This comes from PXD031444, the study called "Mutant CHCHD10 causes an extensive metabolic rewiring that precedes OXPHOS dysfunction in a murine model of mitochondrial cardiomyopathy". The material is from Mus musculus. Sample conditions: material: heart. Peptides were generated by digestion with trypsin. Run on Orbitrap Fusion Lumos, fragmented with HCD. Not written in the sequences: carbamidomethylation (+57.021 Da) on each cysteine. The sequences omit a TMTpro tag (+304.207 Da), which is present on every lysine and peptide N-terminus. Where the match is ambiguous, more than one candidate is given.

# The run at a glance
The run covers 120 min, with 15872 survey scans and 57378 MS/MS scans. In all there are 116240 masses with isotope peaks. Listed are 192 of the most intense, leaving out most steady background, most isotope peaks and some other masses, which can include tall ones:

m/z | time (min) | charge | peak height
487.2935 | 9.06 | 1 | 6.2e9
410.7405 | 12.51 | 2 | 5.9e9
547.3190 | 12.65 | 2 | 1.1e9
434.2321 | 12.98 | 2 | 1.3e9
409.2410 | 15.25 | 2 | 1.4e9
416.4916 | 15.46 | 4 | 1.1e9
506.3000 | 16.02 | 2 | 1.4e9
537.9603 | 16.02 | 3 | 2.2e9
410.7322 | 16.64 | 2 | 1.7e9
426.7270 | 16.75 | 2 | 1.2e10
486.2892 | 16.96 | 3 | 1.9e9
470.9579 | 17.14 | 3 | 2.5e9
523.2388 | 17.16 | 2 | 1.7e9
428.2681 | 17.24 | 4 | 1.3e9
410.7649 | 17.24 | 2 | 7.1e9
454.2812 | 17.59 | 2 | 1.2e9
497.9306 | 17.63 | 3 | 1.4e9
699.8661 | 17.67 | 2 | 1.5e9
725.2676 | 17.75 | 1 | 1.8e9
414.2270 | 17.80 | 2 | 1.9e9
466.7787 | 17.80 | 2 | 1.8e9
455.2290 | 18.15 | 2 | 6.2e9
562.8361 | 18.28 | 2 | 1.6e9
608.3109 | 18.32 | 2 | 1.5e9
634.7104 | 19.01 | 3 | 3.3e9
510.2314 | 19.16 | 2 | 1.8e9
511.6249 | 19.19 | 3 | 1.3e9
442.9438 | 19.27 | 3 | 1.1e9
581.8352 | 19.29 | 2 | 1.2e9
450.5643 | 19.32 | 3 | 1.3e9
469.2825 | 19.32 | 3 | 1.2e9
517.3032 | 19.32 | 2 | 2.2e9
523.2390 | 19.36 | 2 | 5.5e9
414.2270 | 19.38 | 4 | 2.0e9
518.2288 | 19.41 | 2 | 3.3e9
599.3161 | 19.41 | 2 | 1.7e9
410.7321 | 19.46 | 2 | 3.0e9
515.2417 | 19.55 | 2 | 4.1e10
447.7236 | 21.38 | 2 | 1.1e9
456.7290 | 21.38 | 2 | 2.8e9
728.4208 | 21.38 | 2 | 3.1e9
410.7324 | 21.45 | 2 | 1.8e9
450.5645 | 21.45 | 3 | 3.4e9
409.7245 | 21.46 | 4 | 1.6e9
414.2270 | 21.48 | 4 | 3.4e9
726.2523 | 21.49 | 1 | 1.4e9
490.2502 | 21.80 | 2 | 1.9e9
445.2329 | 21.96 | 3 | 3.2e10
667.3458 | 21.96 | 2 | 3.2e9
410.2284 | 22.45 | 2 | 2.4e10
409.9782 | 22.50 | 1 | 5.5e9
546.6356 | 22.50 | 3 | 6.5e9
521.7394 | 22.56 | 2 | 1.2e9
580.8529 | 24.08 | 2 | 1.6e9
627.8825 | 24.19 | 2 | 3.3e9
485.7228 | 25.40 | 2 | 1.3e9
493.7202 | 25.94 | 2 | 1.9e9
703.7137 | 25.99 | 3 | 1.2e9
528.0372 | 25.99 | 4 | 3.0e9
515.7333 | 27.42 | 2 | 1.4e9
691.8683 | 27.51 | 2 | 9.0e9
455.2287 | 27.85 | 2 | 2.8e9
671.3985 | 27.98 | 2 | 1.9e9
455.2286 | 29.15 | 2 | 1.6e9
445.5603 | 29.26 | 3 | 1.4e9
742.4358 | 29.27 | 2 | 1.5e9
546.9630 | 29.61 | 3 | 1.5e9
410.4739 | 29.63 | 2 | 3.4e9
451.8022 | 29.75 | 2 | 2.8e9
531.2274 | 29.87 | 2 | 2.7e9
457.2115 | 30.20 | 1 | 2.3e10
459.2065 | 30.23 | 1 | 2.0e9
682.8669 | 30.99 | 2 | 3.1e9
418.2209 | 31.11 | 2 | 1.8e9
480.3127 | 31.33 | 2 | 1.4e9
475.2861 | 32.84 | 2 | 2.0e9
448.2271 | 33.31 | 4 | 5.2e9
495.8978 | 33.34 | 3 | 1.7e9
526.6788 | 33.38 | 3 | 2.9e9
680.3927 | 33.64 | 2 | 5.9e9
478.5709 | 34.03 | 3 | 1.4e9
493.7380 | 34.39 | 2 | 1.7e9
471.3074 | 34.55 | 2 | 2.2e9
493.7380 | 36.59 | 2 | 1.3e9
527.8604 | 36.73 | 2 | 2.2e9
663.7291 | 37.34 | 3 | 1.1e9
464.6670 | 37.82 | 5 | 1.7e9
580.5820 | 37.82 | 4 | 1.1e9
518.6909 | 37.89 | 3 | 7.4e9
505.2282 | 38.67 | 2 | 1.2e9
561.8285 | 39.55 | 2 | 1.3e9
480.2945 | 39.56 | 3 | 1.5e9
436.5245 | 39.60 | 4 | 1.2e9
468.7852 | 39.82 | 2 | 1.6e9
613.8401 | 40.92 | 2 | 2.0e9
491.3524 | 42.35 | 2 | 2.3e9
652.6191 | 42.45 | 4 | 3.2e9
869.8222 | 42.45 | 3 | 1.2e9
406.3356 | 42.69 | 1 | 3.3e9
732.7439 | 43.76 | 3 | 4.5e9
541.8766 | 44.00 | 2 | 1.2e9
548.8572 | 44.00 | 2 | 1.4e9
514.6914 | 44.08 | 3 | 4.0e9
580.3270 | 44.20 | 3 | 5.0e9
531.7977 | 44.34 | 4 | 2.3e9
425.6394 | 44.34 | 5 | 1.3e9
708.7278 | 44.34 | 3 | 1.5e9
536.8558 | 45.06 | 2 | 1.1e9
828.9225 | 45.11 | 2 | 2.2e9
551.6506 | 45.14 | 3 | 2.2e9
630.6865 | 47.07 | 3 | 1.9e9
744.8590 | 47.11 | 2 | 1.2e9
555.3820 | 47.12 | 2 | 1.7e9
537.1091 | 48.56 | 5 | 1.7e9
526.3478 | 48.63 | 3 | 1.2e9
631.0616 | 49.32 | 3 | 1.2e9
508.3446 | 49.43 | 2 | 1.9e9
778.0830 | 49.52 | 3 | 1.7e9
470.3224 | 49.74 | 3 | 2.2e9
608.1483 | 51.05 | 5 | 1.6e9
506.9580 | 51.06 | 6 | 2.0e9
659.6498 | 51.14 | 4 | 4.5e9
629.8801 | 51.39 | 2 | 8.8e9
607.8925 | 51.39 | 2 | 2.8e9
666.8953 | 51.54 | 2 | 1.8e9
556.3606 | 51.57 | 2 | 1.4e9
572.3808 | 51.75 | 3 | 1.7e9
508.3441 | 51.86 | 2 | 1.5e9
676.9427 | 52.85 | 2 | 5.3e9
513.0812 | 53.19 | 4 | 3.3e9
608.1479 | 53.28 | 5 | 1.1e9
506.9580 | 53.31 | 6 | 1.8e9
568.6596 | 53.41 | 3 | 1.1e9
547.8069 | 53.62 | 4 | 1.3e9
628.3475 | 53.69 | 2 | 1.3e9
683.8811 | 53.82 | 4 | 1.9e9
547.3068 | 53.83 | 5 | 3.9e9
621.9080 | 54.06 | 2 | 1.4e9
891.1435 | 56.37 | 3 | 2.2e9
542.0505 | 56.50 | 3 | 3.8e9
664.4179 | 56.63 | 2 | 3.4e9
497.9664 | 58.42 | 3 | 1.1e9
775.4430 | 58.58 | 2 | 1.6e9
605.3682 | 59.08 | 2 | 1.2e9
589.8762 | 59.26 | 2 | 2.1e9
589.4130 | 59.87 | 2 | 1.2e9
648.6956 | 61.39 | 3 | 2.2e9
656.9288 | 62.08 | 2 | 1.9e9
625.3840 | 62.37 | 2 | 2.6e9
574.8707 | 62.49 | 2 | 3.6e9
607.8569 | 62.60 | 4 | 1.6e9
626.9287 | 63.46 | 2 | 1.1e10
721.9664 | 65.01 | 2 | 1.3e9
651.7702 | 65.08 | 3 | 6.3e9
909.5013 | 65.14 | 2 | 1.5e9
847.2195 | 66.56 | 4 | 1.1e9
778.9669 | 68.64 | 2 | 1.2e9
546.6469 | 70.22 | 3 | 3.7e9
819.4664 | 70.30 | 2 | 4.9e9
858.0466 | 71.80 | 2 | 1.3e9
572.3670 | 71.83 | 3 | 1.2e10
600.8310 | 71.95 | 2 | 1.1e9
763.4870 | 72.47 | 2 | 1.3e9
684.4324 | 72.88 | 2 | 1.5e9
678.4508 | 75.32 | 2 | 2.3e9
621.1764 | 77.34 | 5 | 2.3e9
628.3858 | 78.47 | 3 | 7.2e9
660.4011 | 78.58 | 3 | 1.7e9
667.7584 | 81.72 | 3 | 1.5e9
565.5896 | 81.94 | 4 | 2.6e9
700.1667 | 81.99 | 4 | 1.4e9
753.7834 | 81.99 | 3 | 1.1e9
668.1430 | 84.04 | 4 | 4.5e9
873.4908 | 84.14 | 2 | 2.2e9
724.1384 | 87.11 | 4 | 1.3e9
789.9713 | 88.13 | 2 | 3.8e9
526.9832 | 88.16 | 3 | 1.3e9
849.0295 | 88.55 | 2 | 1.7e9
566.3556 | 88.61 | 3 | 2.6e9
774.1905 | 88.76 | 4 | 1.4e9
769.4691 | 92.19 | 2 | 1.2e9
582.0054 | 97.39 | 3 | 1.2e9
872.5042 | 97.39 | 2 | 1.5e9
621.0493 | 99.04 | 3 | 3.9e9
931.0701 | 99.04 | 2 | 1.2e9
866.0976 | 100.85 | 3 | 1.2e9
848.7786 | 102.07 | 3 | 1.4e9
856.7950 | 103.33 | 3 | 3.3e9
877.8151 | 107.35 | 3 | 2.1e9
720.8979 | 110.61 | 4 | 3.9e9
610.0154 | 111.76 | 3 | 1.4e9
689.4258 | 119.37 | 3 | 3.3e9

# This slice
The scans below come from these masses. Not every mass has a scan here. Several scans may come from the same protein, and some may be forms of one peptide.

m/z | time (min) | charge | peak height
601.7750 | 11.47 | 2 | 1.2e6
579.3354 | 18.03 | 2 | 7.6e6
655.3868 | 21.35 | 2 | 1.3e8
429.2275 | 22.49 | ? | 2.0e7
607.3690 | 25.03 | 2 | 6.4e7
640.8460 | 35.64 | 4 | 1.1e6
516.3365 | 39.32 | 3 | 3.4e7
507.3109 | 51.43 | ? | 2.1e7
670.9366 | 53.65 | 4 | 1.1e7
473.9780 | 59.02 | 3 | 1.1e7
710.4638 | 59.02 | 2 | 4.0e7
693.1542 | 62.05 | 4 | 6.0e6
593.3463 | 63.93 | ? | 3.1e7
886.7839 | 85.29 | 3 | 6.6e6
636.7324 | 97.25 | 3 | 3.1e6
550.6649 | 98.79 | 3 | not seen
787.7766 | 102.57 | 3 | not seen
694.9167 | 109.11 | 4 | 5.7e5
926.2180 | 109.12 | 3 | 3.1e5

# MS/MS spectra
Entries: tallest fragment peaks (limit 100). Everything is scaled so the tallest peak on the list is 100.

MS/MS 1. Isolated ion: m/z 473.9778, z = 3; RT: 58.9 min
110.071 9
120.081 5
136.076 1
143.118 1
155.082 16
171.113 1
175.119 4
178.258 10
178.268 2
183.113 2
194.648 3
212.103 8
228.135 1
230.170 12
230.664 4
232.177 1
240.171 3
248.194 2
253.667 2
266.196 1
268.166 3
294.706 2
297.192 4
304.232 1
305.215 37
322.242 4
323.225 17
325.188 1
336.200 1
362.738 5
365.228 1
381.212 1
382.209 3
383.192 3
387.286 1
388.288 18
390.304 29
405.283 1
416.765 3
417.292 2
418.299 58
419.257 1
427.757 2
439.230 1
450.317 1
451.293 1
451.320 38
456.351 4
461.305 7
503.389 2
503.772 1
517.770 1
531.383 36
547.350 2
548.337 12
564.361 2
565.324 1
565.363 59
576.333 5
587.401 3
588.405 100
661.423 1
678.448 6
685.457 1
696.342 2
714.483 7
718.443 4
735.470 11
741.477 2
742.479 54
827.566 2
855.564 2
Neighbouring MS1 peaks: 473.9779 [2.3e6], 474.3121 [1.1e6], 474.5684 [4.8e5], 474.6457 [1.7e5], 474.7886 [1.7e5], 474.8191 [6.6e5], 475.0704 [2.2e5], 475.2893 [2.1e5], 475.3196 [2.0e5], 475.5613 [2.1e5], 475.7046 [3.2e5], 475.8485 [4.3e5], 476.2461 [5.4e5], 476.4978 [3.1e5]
Candidates:
1. ILGPGLNK (99%)
Source protein: Large ribosomal subunit protein uL1 (Rpl10a, P53026)
Labelled peaks:
451.320 y1
565.363 y2
678.448 y3
735.470 y4
416.765 y5^2
418.299 b1
531.383 b2
588.405 b3
685.457 b4
742.479 b5
855.564 b6
547.350 y2-H2O
548.337 y2-NH3
661.423 y3-NH3
718.443 y4-NH3
390.304 a1
503.389 a2
714.483 a5
827.566 a6
143.118 internal LG-CO
155.082 internal GP
171.113 internal LG
212.103 internal GPG
228.135 internal LN
268.166 internal LGP
325.188 internal LGPG
382.209 internal PGLN
305.215 tag ion

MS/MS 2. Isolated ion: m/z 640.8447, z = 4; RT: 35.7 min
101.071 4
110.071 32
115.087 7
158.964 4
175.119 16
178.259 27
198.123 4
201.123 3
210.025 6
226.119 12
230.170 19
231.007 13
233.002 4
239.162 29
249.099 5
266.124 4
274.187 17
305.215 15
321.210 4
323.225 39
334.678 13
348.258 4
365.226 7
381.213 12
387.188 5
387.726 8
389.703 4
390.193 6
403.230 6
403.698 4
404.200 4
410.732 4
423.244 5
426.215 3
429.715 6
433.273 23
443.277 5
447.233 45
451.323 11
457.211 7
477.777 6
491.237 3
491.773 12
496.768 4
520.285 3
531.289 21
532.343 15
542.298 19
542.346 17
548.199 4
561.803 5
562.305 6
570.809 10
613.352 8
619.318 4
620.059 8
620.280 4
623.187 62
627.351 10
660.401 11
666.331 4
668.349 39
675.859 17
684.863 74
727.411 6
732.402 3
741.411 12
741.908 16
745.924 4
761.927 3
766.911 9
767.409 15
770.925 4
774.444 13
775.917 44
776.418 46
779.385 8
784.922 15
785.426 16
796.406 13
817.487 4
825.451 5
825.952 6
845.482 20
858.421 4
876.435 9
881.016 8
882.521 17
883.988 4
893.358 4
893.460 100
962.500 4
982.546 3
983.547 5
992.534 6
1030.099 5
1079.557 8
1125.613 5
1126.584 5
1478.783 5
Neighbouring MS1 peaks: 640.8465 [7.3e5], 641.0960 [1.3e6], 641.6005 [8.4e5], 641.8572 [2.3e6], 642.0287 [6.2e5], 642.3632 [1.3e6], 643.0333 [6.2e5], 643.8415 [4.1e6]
Candidates:
1. QVQNAHTGLDLSVPQHQEVR (99%)
Source protein: HCLS1-binding protein 3 (Hs1bp3, Q3TC93)
Labelled peaks:
175.119 y1
274.187 y2
403.230 y3
531.289 y4
668.349 y5
334.678 y5^2
796.406 y6
893.460 y7
447.233 y7^2
992.534 y8
496.768 y8^2
1079.557 y9
433.273 b1
532.343 b2
660.401 b3
774.444 b4
845.482 b5
982.546 b6
491.773 b6^2
542.298 b7^2
570.809 b8^2
627.351 b9^2
684.863 b10^2
741.411 b11^2
784.922 b12^2
779.385 y6-NH3
389.703 y6-H2O^2
390.193 y6-NH3^2
876.435 y7-NH3
561.803 b8-H2O^2
675.859 b10-H2O^2
732.402 b11-H2O^2
775.917 b12-H2O^2
825.451 b13-H2O^2
817.487 a5
198.123 internal PQ-CO
201.123 internal LS
226.119 internal PQ
266.124 internal QH
387.188 internal TGLD
491.237 internal PQHQ
620.280 internal PQHQE
101.071 immonium Q
110.071 immonium H
305.215 tag ion
562.305 b8-H2O^2+i
741.908 b11^2+i
776.418 b12-H2O^2+i
785.426 b12^2+i
825.952 b13-H2O^2+i

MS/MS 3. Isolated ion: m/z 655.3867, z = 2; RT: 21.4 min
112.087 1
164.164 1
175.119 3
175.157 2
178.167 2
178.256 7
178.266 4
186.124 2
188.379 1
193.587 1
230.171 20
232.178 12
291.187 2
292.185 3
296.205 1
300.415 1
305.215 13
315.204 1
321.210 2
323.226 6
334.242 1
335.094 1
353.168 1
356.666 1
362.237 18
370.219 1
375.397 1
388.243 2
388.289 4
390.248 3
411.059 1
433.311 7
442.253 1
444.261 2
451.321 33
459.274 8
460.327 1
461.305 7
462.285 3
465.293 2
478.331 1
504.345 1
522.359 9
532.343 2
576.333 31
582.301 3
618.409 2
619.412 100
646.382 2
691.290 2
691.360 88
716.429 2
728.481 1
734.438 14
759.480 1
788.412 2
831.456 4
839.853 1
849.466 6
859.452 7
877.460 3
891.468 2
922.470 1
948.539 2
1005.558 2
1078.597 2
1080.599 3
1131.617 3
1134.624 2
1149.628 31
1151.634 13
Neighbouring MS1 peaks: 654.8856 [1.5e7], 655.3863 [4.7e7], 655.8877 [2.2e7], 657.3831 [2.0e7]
Candidates:
1. GVDDPAK (99%)
Source protein: Carboxylesterase 1C (Ces1c, P23953)
Labelled peaks:
451.321 y1
522.359 y2
619.412 y3
734.438 y4
849.466 y5
948.539 y6
362.237 b1
461.305 b2
576.333 b3
691.360 b4
788.412 b5
859.452 b6
504.345 y2-H2O
716.429 y4-H2O
831.456 y5-H2O
334.242 a1
433.311 a2
646.382 precursor-H2O^2
305.215 tag ion

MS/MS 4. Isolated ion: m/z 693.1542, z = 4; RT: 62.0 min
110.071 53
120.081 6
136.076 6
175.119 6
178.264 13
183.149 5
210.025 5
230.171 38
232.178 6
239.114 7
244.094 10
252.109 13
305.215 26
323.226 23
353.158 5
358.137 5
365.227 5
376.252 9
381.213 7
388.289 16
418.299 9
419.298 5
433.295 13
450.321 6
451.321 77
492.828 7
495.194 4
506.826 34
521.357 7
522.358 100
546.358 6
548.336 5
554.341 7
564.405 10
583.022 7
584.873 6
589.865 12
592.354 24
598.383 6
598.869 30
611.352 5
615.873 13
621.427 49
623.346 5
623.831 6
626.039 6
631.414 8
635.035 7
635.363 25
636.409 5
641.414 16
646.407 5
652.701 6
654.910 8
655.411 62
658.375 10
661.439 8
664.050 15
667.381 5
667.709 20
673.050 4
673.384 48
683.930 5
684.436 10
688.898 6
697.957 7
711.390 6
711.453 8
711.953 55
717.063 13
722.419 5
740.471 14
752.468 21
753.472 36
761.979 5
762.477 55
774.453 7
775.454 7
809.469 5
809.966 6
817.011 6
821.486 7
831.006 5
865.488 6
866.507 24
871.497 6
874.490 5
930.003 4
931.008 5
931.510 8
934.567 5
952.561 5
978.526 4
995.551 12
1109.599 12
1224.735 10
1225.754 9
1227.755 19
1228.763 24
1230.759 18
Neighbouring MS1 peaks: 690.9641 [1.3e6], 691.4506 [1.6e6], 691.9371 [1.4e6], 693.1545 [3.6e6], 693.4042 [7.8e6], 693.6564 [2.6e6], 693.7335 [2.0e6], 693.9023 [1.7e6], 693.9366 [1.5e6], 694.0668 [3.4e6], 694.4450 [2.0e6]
Candidates:
1. AGKFPSLLTHNENMVAK (99%)
Source protein: Large ribosomal subunit protein uL1 (Rpl10a, P53026)
Labelled peaks:
451.321 y1
522.358 y2
621.427 y3
752.468 y4
866.507 y5
995.551 y6
1109.599 y7
623.831 y8^2
376.252 b1
433.295 b3^2
506.826 b4^2
598.869 b6^2
655.411 b7^2
711.953 b8^2
762.477 b9^2
831.006 b10^2
554.341 b10^3
592.354 b11^3
635.363 b12^3
673.384 b13^3
717.063 b14^3
978.526 y6-NH3
589.865 b6-H2O^2
646.407 b7-H2O^2
753.472 b9-H2O^2
688.898 precursor-NH3^4
239.114 internal TH
244.094 internal NE
252.109 internal HN
353.158 internal THN
358.137 internal NEN
495.194 internal HNEN
110.071 immonium H
120.081 immonium F
305.215 tag ion

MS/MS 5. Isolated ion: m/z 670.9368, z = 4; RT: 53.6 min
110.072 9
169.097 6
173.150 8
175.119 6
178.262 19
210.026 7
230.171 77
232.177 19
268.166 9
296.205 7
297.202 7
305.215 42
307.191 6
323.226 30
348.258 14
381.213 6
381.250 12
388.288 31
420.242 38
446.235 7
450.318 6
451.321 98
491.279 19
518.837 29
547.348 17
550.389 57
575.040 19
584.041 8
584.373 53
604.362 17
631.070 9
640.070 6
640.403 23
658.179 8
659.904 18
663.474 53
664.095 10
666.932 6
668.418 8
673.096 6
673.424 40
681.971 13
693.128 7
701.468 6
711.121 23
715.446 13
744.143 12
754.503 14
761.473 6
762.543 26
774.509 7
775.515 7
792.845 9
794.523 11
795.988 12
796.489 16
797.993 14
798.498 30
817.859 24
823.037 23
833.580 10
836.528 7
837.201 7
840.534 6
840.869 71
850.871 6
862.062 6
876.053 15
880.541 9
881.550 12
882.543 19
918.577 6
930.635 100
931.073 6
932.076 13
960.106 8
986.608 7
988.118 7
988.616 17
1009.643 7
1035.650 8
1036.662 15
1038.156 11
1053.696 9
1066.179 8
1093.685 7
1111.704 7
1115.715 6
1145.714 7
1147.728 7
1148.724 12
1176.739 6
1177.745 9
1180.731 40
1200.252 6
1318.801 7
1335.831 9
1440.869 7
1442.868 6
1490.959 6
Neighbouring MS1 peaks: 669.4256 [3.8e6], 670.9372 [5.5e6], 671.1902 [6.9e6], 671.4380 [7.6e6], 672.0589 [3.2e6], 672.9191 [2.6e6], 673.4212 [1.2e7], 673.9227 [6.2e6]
Candidates:
1. DALKGPQKPAVLVK (99%)
Source protein: Dihydroorotate dehydrogenase (quinone), mitochondrial (Dhodh, O35435)
Labelled peaks:
451.321 y1
550.389 y2
663.474 y3
762.543 y4
833.580 y5
930.635 y6
681.971 y7^2
794.523 y9^2
823.037 y10^2
693.128 y11^3
754.503 y13^3
420.242 b1
491.279 b2
604.362 b3
1036.662 b4
518.837 b4^2
1093.685 b5
547.348 b5^2
1318.801 b7
659.904 b7^2
876.053 b8^2
584.373 b8^3
960.106 b10^2
640.403 b10^3
1009.643 b11^2
673.424 b11^3
1066.179 b12^2
711.121 b12^3
1115.715 b13^2
744.143 b13^3
169.097 internal PA
268.166 internal PAV
381.250 internal PAVL
715.446 internal KGPQ
305.215 tag ion

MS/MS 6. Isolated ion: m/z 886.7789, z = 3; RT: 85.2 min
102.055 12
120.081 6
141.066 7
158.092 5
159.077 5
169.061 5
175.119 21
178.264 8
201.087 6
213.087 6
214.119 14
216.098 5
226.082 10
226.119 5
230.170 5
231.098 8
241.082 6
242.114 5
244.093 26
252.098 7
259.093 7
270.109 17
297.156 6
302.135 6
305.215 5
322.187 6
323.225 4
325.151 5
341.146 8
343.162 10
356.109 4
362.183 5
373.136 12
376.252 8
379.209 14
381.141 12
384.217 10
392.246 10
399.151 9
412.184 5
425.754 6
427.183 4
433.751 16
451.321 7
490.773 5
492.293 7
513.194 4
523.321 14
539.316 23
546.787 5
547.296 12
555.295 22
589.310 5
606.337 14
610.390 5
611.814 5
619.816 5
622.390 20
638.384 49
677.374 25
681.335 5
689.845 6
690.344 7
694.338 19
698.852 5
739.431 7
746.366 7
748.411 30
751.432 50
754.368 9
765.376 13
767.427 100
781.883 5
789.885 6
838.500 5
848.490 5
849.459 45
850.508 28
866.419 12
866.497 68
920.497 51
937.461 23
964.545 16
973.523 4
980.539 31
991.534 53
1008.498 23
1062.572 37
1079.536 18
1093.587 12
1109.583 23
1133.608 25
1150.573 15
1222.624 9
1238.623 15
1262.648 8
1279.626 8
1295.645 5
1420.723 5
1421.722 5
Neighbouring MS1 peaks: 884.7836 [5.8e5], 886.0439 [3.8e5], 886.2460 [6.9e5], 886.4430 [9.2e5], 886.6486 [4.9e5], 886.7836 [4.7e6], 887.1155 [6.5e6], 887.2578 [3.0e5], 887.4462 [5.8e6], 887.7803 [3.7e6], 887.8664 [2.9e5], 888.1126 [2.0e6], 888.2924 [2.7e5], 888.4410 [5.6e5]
Candidates:
1. SFVEVNEEGTEAAAATAANIGFR (90%)
Source protein: NK13 (Serpinb6b, O08804)
Labelled peaks:
175.119 y1
322.187 y2
379.209 y3
492.293 y4
606.337 y5
677.374 y6
748.411 y7
849.459 y8
920.497 y9
991.534 y10
1062.572 y11
1133.608 y12
1262.648 y13
1420.723 y15
392.246 b1
539.316 b2
638.384 b3
767.427 b4
866.497 b5
980.539 b6
1109.583 b7
1238.623 b8
1295.645 b9
158.092 y1-NH3
362.183 y3-NH3
589.310 y5-NH3
973.523 y10-H2O
937.461 y19-H2O^2
848.490 b5-H2O
610.390 a3
739.431 a4
838.500 a5
141.066 internal GT-H2O
159.077 internal GT
201.087 internal EA
213.087 internal TE-H2O
214.119 internal VN
216.098 internal NE-CO
226.082 internal NE-H2O
231.098 internal TE
241.082 internal EE-H2O
244.093 internal NE
259.093 internal EE
302.135 internal TEA
325.151 internal EVN-H2O
343.162 internal EVN
373.136 internal NEE
102.055 immonium E
120.081 immonium F
305.215 tag ion
1421.722 y15+i

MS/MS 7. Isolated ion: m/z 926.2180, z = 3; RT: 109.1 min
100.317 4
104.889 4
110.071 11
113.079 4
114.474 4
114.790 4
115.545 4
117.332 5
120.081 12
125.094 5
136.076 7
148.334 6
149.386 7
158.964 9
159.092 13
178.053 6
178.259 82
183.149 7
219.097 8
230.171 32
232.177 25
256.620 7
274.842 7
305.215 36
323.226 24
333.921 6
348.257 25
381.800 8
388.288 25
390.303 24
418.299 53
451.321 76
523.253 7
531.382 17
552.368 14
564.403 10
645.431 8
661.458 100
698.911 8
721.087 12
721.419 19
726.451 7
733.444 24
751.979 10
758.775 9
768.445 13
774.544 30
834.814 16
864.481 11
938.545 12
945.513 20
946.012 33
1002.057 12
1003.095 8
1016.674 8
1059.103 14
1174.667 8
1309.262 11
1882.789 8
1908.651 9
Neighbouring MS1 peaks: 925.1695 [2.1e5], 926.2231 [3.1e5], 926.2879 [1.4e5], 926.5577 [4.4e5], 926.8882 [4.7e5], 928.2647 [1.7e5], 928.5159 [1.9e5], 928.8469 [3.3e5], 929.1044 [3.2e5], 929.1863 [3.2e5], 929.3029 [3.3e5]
Candidates:
1. ILSDMFSTEKEILPLK (99%)
Source protein: Carboxylesterase 1C (Ces1c, P23953)
Labelled peaks:
451.321 y1
564.403 y2
661.458 y3
774.544 y4
1016.674 y6
418.299 b1
531.382 b2
733.444 b4
864.481 b5
945.513 b11^2
1002.057 b12^2
390.303 a1
120.081 immonium F
305.215 tag ion
946.012 b11^2+i

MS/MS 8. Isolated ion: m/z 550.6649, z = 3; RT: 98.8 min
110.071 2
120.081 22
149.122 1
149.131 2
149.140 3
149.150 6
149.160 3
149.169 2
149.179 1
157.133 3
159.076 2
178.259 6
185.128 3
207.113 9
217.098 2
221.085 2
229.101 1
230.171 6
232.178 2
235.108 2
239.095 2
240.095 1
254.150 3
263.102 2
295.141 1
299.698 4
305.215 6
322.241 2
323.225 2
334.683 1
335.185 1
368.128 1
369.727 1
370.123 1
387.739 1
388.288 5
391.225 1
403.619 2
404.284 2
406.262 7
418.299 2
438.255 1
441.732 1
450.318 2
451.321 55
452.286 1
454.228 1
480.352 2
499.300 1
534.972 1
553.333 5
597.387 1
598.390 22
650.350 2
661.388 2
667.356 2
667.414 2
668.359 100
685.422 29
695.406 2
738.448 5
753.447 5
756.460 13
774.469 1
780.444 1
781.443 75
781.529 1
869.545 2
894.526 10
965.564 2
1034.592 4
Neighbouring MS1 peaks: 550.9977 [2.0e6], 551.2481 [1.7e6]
Candidates:
1. TFDILASFK (99%)
Source protein: NK13 (Serpinb6b, O08804)
Labelled peaks:
451.321 y1
598.390 y2
299.698 y2^2
685.422 y3
756.460 y4
869.545 y5
406.262 b1
553.333 b2
668.359 b3
781.443 b4
894.526 b5
965.564 b6
667.414 y3-H2O
738.448 y4-H2O
369.727 y4-H2O^2
650.350 b3-H2O
1034.592 b7-H2O
753.447 a4
157.133 internal LA-CO
159.076 internal AS
185.128 internal LA
207.113 internal SF-CO
217.098 internal SF-H2O
235.108 internal SF
263.102 internal FD
120.081 immonium F
305.215 tag ion

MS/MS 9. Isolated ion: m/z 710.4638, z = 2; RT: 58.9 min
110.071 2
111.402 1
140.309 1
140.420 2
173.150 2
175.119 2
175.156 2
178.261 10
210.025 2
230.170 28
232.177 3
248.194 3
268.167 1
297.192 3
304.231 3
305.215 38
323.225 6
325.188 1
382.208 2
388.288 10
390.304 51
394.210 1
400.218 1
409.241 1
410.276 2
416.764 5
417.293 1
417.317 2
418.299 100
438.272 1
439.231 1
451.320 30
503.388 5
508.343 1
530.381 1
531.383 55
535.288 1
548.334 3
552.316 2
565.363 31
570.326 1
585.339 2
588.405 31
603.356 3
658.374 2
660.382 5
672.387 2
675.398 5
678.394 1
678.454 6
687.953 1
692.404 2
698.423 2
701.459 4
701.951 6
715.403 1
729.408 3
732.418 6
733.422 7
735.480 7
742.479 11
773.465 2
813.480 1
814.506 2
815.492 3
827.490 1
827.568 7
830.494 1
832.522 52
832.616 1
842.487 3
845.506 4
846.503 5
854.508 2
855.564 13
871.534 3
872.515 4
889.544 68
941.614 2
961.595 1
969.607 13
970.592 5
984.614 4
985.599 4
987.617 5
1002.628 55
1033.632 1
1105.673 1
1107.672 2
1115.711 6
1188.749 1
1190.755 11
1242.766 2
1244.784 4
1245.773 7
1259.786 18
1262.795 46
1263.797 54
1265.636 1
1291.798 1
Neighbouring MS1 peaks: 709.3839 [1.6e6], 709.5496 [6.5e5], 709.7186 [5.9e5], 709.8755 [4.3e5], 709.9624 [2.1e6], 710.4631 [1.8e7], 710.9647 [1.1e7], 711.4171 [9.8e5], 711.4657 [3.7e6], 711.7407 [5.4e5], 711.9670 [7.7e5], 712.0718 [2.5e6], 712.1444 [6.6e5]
Same neutral mass as scan 1, at another charge and at about the same time. The peaks in common include that scan's b2, b3, b5, b6, y1, y2, y3 and y5^2.
Candidates:
1. ILGPGLNK (99%)
Source protein: Large ribosomal subunit protein uL1 (Rpl10a, P53026)
Labelled peaks:
451.320 y1
565.363 y2
678.454 y3
832.522 y5
416.764 y5^2
889.544 y6
1002.628 y7
418.299 b1
531.383 b2
588.405 b3
742.479 b5
855.564 b6
969.607 b7
548.334 y2-NH3
815.492 y5-NH3
872.515 y6-NH3
985.599 y7-NH3
390.304 a1
503.388 a2
827.568 a6
941.614 a7
701.459 precursor-H2O^2
701.951 precursor-NH3^2
268.167 internal LGP
325.188 internal LGPG
382.208 internal PGLN
305.215 tag ion

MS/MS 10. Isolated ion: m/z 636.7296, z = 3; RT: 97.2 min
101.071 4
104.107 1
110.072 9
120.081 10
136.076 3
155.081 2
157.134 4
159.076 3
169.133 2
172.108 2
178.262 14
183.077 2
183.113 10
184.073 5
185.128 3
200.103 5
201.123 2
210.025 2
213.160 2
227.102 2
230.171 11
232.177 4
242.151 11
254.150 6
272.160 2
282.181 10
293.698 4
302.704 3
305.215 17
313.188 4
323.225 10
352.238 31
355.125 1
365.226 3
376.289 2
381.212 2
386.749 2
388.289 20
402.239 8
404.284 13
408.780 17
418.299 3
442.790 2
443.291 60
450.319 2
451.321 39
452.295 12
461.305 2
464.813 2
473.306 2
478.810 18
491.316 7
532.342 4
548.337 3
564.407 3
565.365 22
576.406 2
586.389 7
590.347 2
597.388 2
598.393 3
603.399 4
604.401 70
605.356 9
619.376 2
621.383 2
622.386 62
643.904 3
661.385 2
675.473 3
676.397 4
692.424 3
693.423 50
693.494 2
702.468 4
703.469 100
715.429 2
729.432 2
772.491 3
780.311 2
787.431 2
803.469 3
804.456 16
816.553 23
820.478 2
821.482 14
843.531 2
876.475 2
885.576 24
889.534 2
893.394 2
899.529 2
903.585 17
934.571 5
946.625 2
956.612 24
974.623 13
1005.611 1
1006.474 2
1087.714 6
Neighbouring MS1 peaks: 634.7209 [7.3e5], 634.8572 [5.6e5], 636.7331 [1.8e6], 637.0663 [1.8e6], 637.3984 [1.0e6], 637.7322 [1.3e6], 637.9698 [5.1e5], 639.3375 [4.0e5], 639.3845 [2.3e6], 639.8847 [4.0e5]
Candidates:
1. VSLVLSALQAGNK (99%)
Source protein: Talin-2 (Tln2, Q71LX4)
Labelled peaks:
451.321 y1
565.365 y2
622.386 y3
693.423 y4
821.482 y5
934.571 y6
1005.611 y7
404.284 b1
491.316 b2
604.401 b3
703.469 b4
816.553 b5
903.585 b6
974.623 b7
1087.714 b8
548.337 y2-NH3
605.356 y3-NH3
676.397 y4-NH3
804.456 y5-NH3
473.306 b2-H2O
586.389 b3-H2O
885.576 b6-H2O
956.612 b7-H2O
376.289 a1
576.406 a3
675.473 a4
946.625 a7
157.134 internal AL-CO
159.076 internal SA
172.108 internal QA-CO
183.113 internal SL-H2O
185.128 internal AL
200.103 internal QA
201.123 internal SL
213.160 internal LV
242.151 internal LQ
254.150 internal LSA-H2O
272.160 internal LSA
313.188 internal ALQ
101.071 immonium Q
305.215 tag ion

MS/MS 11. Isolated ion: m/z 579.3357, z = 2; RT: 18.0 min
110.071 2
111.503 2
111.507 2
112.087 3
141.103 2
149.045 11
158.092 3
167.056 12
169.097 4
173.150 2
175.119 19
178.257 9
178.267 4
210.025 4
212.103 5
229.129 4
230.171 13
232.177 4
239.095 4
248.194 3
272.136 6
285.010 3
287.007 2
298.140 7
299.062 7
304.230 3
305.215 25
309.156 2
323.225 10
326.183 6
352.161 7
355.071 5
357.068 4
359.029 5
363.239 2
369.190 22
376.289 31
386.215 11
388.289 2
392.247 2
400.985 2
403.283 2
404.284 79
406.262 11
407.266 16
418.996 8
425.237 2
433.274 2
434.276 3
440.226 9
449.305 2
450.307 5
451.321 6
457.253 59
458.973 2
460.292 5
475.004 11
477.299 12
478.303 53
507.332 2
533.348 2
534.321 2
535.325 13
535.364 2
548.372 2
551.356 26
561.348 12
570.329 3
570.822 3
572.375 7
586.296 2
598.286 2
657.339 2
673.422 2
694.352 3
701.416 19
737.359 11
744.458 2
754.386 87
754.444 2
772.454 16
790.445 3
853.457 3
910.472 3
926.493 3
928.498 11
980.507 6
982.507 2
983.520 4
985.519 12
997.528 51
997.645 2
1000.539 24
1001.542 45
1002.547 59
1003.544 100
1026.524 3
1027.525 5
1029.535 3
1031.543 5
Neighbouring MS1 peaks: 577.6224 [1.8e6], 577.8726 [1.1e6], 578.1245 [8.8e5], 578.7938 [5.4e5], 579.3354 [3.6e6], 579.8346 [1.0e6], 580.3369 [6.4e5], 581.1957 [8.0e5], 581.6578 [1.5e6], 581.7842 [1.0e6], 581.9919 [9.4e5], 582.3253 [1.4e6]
Candidates:
1. VPAEAPNR (99%)
Source protein: Transmembrane protein 223 (Tmem223, Q9CQE2)
Labelled peaks:
175.119 y1
386.215 y3
457.253 y4
229.129 y4^2
586.296 y5
657.339 y6
754.386 y7
404.284 b1
572.375 b3
701.416 b4
772.454 b5
158.092 y1-NH3
272.136 y2-NH3
369.190 y3-NH3
440.226 y4-NH3
737.359 y7-NH3
754.444 b5-H2O
376.289 a1
673.422 a4
744.458 a5
570.329 precursor-H2O^2
570.822 precursor-NH3^2
298.140 internal PAE
112.087 immonium R-NH3
305.215 tag ion

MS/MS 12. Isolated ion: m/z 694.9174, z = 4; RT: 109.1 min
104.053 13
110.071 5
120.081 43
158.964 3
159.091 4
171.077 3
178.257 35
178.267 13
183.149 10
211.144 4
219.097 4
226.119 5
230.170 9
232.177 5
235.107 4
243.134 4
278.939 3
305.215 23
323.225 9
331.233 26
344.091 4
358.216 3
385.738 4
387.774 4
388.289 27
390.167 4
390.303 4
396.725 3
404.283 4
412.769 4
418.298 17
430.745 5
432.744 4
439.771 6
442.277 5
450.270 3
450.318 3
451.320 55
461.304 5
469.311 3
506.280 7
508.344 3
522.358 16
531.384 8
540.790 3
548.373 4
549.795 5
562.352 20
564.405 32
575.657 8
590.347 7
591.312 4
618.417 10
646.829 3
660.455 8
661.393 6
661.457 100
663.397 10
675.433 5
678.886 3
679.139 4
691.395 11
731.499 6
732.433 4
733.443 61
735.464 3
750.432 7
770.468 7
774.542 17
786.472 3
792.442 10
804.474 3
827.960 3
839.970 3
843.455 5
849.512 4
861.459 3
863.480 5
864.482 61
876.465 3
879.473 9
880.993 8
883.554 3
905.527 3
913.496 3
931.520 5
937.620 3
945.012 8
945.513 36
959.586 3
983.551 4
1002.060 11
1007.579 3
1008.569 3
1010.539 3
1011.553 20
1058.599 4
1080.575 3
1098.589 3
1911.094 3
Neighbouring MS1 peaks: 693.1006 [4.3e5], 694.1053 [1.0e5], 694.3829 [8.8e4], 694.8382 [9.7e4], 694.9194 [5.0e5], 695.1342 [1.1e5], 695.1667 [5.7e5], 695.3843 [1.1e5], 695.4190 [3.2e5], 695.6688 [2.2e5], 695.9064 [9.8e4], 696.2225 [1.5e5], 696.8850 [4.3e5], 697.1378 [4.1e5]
The same neutral mass as scan 7, in a different charge state and at about the same time. Recurring here: that scan's b4, b5, b11^2, b12^2, y1, y2, y3 and y4.
Candidates:
1. ILSDMFSTEKEILPLK (99%)
Source protein: Carboxylesterase 1C (Ces1c, P23953)
Labelled peaks:
451.320 y1
564.405 y2
661.457 y3
331.233 y3^2
774.542 y4
387.774 y4^2
883.554 y10^2
418.298 b1
531.384 b2
618.417 b3
733.443 b4
864.482 b5
1011.553 b6
1098.589 b7
880.993 b10^2
945.513 b11^2
1002.060 b12^2
1058.599 b13^2
1080.575 b7-H2O
390.303 a1
983.551 a6
183.149 internal LP-CO
211.144 internal LP
235.107 internal FS
243.134 internal EI
562.352 internal EK
663.397 internal TEK
675.433 internal KEI
691.395 internal EKE
750.432 internal STEK
792.442 internal TEKE
804.474 internal EKEI
104.053 immonium M
120.081 immonium F
305.215 tag ion
Apparently also in the isolation window: TVLIM[+15.9949]ELINNVAK, 3+, precursor 694.76. Ions: y2 522.358, b4 731.499, y4 735.464, y5 849.512, b6 1007.579

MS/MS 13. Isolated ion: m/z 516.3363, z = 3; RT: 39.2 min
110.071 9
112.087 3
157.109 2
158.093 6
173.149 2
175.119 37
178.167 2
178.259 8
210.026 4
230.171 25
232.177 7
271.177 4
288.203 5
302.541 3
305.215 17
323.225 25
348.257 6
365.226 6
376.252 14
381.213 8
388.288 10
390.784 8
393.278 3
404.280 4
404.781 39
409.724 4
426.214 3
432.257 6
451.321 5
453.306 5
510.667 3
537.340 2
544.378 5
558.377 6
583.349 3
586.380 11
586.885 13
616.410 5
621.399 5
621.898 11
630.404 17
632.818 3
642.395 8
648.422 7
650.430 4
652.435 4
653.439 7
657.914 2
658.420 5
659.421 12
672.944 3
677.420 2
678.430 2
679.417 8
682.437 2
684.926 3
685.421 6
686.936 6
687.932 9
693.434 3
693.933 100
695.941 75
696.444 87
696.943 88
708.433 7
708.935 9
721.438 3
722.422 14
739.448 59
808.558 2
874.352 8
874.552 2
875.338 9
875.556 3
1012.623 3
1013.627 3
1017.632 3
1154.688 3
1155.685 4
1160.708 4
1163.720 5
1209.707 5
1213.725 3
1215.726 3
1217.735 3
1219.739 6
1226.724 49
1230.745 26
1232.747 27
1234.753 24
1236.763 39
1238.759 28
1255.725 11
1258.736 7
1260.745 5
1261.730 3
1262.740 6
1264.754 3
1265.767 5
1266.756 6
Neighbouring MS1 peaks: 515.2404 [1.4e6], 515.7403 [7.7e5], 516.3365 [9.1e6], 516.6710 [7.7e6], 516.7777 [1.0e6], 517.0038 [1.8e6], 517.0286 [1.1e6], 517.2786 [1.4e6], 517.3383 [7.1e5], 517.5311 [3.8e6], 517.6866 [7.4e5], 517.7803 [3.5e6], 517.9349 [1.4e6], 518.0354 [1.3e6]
Candidates:
1. AKPPLGSLR (99%)
Source protein: Carboxylesterase 1C (Ces1c, P23953) (or a close relative)
Labelled peaks:
175.119 y1
288.203 y2
432.257 y4
642.395 y6
739.448 y7
586.380 y8^2
376.252 b1
808.558 b2
404.781 b2^2
453.306 b3^2
558.377 b5^2
586.885 b6^2
630.404 b7^2
157.109 y1-H2O
158.093 y1-NH3
271.177 y2-NH3
721.438 y7-H2O
722.422 y7-NH3
621.399 b7-H2O^2
678.430 b8-NH3^2
348.257 a1
510.667 precursor-NH3^3
112.087 immonium R-NH3
305.215 tag ion

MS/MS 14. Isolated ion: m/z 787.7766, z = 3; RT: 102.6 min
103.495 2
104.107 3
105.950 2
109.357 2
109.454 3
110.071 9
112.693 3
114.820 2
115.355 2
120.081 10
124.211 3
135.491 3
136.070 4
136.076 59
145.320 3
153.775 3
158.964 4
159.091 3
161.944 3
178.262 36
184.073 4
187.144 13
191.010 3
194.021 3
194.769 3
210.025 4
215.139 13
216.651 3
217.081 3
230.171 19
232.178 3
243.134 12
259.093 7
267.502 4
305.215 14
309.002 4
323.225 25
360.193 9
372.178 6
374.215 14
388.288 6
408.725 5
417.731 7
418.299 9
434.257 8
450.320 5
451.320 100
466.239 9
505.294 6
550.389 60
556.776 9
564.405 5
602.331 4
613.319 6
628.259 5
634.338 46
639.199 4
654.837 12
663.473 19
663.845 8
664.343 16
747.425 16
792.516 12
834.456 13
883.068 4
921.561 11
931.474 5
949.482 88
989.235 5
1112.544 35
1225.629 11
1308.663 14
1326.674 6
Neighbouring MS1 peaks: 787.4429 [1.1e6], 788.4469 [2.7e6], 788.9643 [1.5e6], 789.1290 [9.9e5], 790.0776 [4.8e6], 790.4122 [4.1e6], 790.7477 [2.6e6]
Candidates:
1. EAEISDYLTIEELVK selected as M+1 (99%)
Source protein: Plasma alpha-L-fucosidase (Fuca2, Q99KR8)
Labelled peaks:
451.320 y1
550.389 y2
663.473 y3
792.516 y4
921.561 y5
434.257 b1
505.294 b2
634.338 b3
747.425 b4
834.456 b5
949.482 b6
1112.544 b7
1225.629 b8
1326.674 b9
931.474 b6-H2O
1308.663 b9-H2O
187.144 internal LT-CO
215.139 internal LT
243.134 internal EI
259.093 internal EE
372.178 internal IEE
136.076 immonium Y
305.215 tag ion

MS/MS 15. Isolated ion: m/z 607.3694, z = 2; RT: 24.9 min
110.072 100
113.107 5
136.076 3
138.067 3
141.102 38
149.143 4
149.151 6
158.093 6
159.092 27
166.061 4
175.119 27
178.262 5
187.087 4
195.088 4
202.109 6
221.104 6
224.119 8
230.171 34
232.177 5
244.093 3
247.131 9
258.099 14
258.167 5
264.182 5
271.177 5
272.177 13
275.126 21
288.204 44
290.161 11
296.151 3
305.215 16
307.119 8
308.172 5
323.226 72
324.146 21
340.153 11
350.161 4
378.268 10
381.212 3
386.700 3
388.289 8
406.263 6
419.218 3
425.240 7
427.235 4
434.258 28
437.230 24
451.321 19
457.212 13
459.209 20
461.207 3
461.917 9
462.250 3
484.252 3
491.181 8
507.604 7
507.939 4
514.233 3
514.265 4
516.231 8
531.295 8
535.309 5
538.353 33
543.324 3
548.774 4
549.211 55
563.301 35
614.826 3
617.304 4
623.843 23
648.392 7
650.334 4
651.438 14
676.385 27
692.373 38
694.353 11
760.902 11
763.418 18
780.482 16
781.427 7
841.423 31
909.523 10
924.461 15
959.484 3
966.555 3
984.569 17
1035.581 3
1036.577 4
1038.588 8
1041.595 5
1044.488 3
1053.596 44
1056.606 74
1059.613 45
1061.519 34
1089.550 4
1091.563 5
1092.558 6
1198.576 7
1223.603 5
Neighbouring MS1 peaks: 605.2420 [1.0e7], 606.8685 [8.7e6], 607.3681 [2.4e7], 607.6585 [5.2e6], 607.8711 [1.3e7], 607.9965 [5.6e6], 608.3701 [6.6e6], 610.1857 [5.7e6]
Candidates:
1. EEILHLR (90%)
Source protein: Huntingtin-associated protein 1 (Hap1, O35668)
Labelled peaks:
175.119 y1
288.204 y2
651.438 y5
780.482 y6
434.258 b1
563.301 b2
676.385 b3
158.093 y1-NH3
271.177 y2-NH3
406.263 a1
535.309 a2
648.392 a3
110.072 immonium H
305.215 tag ion

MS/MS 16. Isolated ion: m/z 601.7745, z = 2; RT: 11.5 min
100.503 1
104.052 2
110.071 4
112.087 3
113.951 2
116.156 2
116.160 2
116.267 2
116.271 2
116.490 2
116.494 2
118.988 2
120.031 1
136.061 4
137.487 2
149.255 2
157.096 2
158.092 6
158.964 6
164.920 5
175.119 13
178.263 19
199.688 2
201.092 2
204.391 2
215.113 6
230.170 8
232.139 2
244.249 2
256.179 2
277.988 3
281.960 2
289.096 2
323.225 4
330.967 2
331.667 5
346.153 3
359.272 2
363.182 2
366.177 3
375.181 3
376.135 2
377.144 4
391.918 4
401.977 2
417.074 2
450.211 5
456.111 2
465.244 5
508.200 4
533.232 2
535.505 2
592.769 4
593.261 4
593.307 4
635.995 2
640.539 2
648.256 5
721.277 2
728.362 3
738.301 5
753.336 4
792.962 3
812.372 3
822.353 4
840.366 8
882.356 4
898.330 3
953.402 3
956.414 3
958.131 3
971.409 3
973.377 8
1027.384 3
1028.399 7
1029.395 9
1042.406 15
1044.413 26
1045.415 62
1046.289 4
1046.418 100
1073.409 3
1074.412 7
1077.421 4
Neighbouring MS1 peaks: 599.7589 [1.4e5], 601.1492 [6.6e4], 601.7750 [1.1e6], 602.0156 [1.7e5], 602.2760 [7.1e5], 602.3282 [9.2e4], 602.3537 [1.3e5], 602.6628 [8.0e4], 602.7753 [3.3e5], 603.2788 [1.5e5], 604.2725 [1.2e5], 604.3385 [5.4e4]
Candidates:
1. CQCSMGR (99%)
Source protein: Complement component C8 alpha chain (C8a, Q8K182)
Labelled peaks:
175.119 y1
232.139 y2
363.182 y3
450.211 y4
738.301 y6
465.244 b1
593.307 b2
753.336 b3
840.366 b4
971.409 b5
158.092 y1-NH3
215.113 y2-NH3
346.153 y3-NH3
721.277 y6-NH3
822.353 b4-H2O
953.402 b5-H2O
812.372 a4
592.769 precursor-H2O^2
593.261 precursor-NH3^2
104.052 immonium M
112.087 immonium R-NH3

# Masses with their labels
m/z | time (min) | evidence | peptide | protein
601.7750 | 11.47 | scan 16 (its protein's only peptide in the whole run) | CQCSMGR | C8a (rests on one peptide)
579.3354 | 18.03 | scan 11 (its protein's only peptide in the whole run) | VPAEAPNR | Tmem223 (rests on one peptide)
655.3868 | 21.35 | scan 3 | GVDDPAK | Ces1c
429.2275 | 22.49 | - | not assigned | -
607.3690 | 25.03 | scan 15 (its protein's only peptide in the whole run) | EEILHLR | Hap1 (rests on one peptide)
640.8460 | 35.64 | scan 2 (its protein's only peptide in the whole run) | QVQNAHTGLDLSVPQHQEVR | Hs1bp3 (rests on one peptide)
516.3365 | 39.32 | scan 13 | AKPPLGSLR | Ces1c (or a close relative)
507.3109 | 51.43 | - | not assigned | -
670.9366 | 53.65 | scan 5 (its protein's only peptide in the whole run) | DALKGPQKPAVLVK | Dhodh (rests on one peptide)
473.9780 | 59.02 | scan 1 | ILGPGLNK | Rpl10a
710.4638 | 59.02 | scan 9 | ILGPGLNK | Rpl10a
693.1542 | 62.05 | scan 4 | AGKFPSLLTHNENMVAK | Rpl10a
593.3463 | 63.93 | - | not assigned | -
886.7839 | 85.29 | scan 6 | SFVEVNEEGTEAAAATAANIGFR | Serpinb6b
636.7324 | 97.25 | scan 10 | VSLVLSALQAGNK | Tln2
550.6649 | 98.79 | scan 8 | TFDILASFK | Serpinb6b
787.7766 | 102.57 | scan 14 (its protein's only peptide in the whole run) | EAEISDYLTIEELVK selected as M+1 | Fuca2 (rests on one peptide)
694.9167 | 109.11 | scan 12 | ILSDMFSTEKEILPLK | Ces1c
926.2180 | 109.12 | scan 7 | ILSDMFSTEKEILPLK | Ces1c

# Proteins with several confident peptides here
- Scans 1, 4 and 9: 2 peptides of Large ribosomal subunit protein uL1 (Rpl10a, P53026). These scans cover residues 123-147 of its 217 residues.
- Scans 3, 7, 12 and 13: 3 peptides of Carboxylesterase 1C (Ces1c, P23953). These scans cover residues 56-64, 96-111 and 393-399 of its 554 residues. 1 of the peptides could also come from a close relative.
- Scans 6 and 8: 2 peptides of NK13 (Serpinb6b, O08804). These scans cover residues 101-109 and 322-344 of its 377 residues.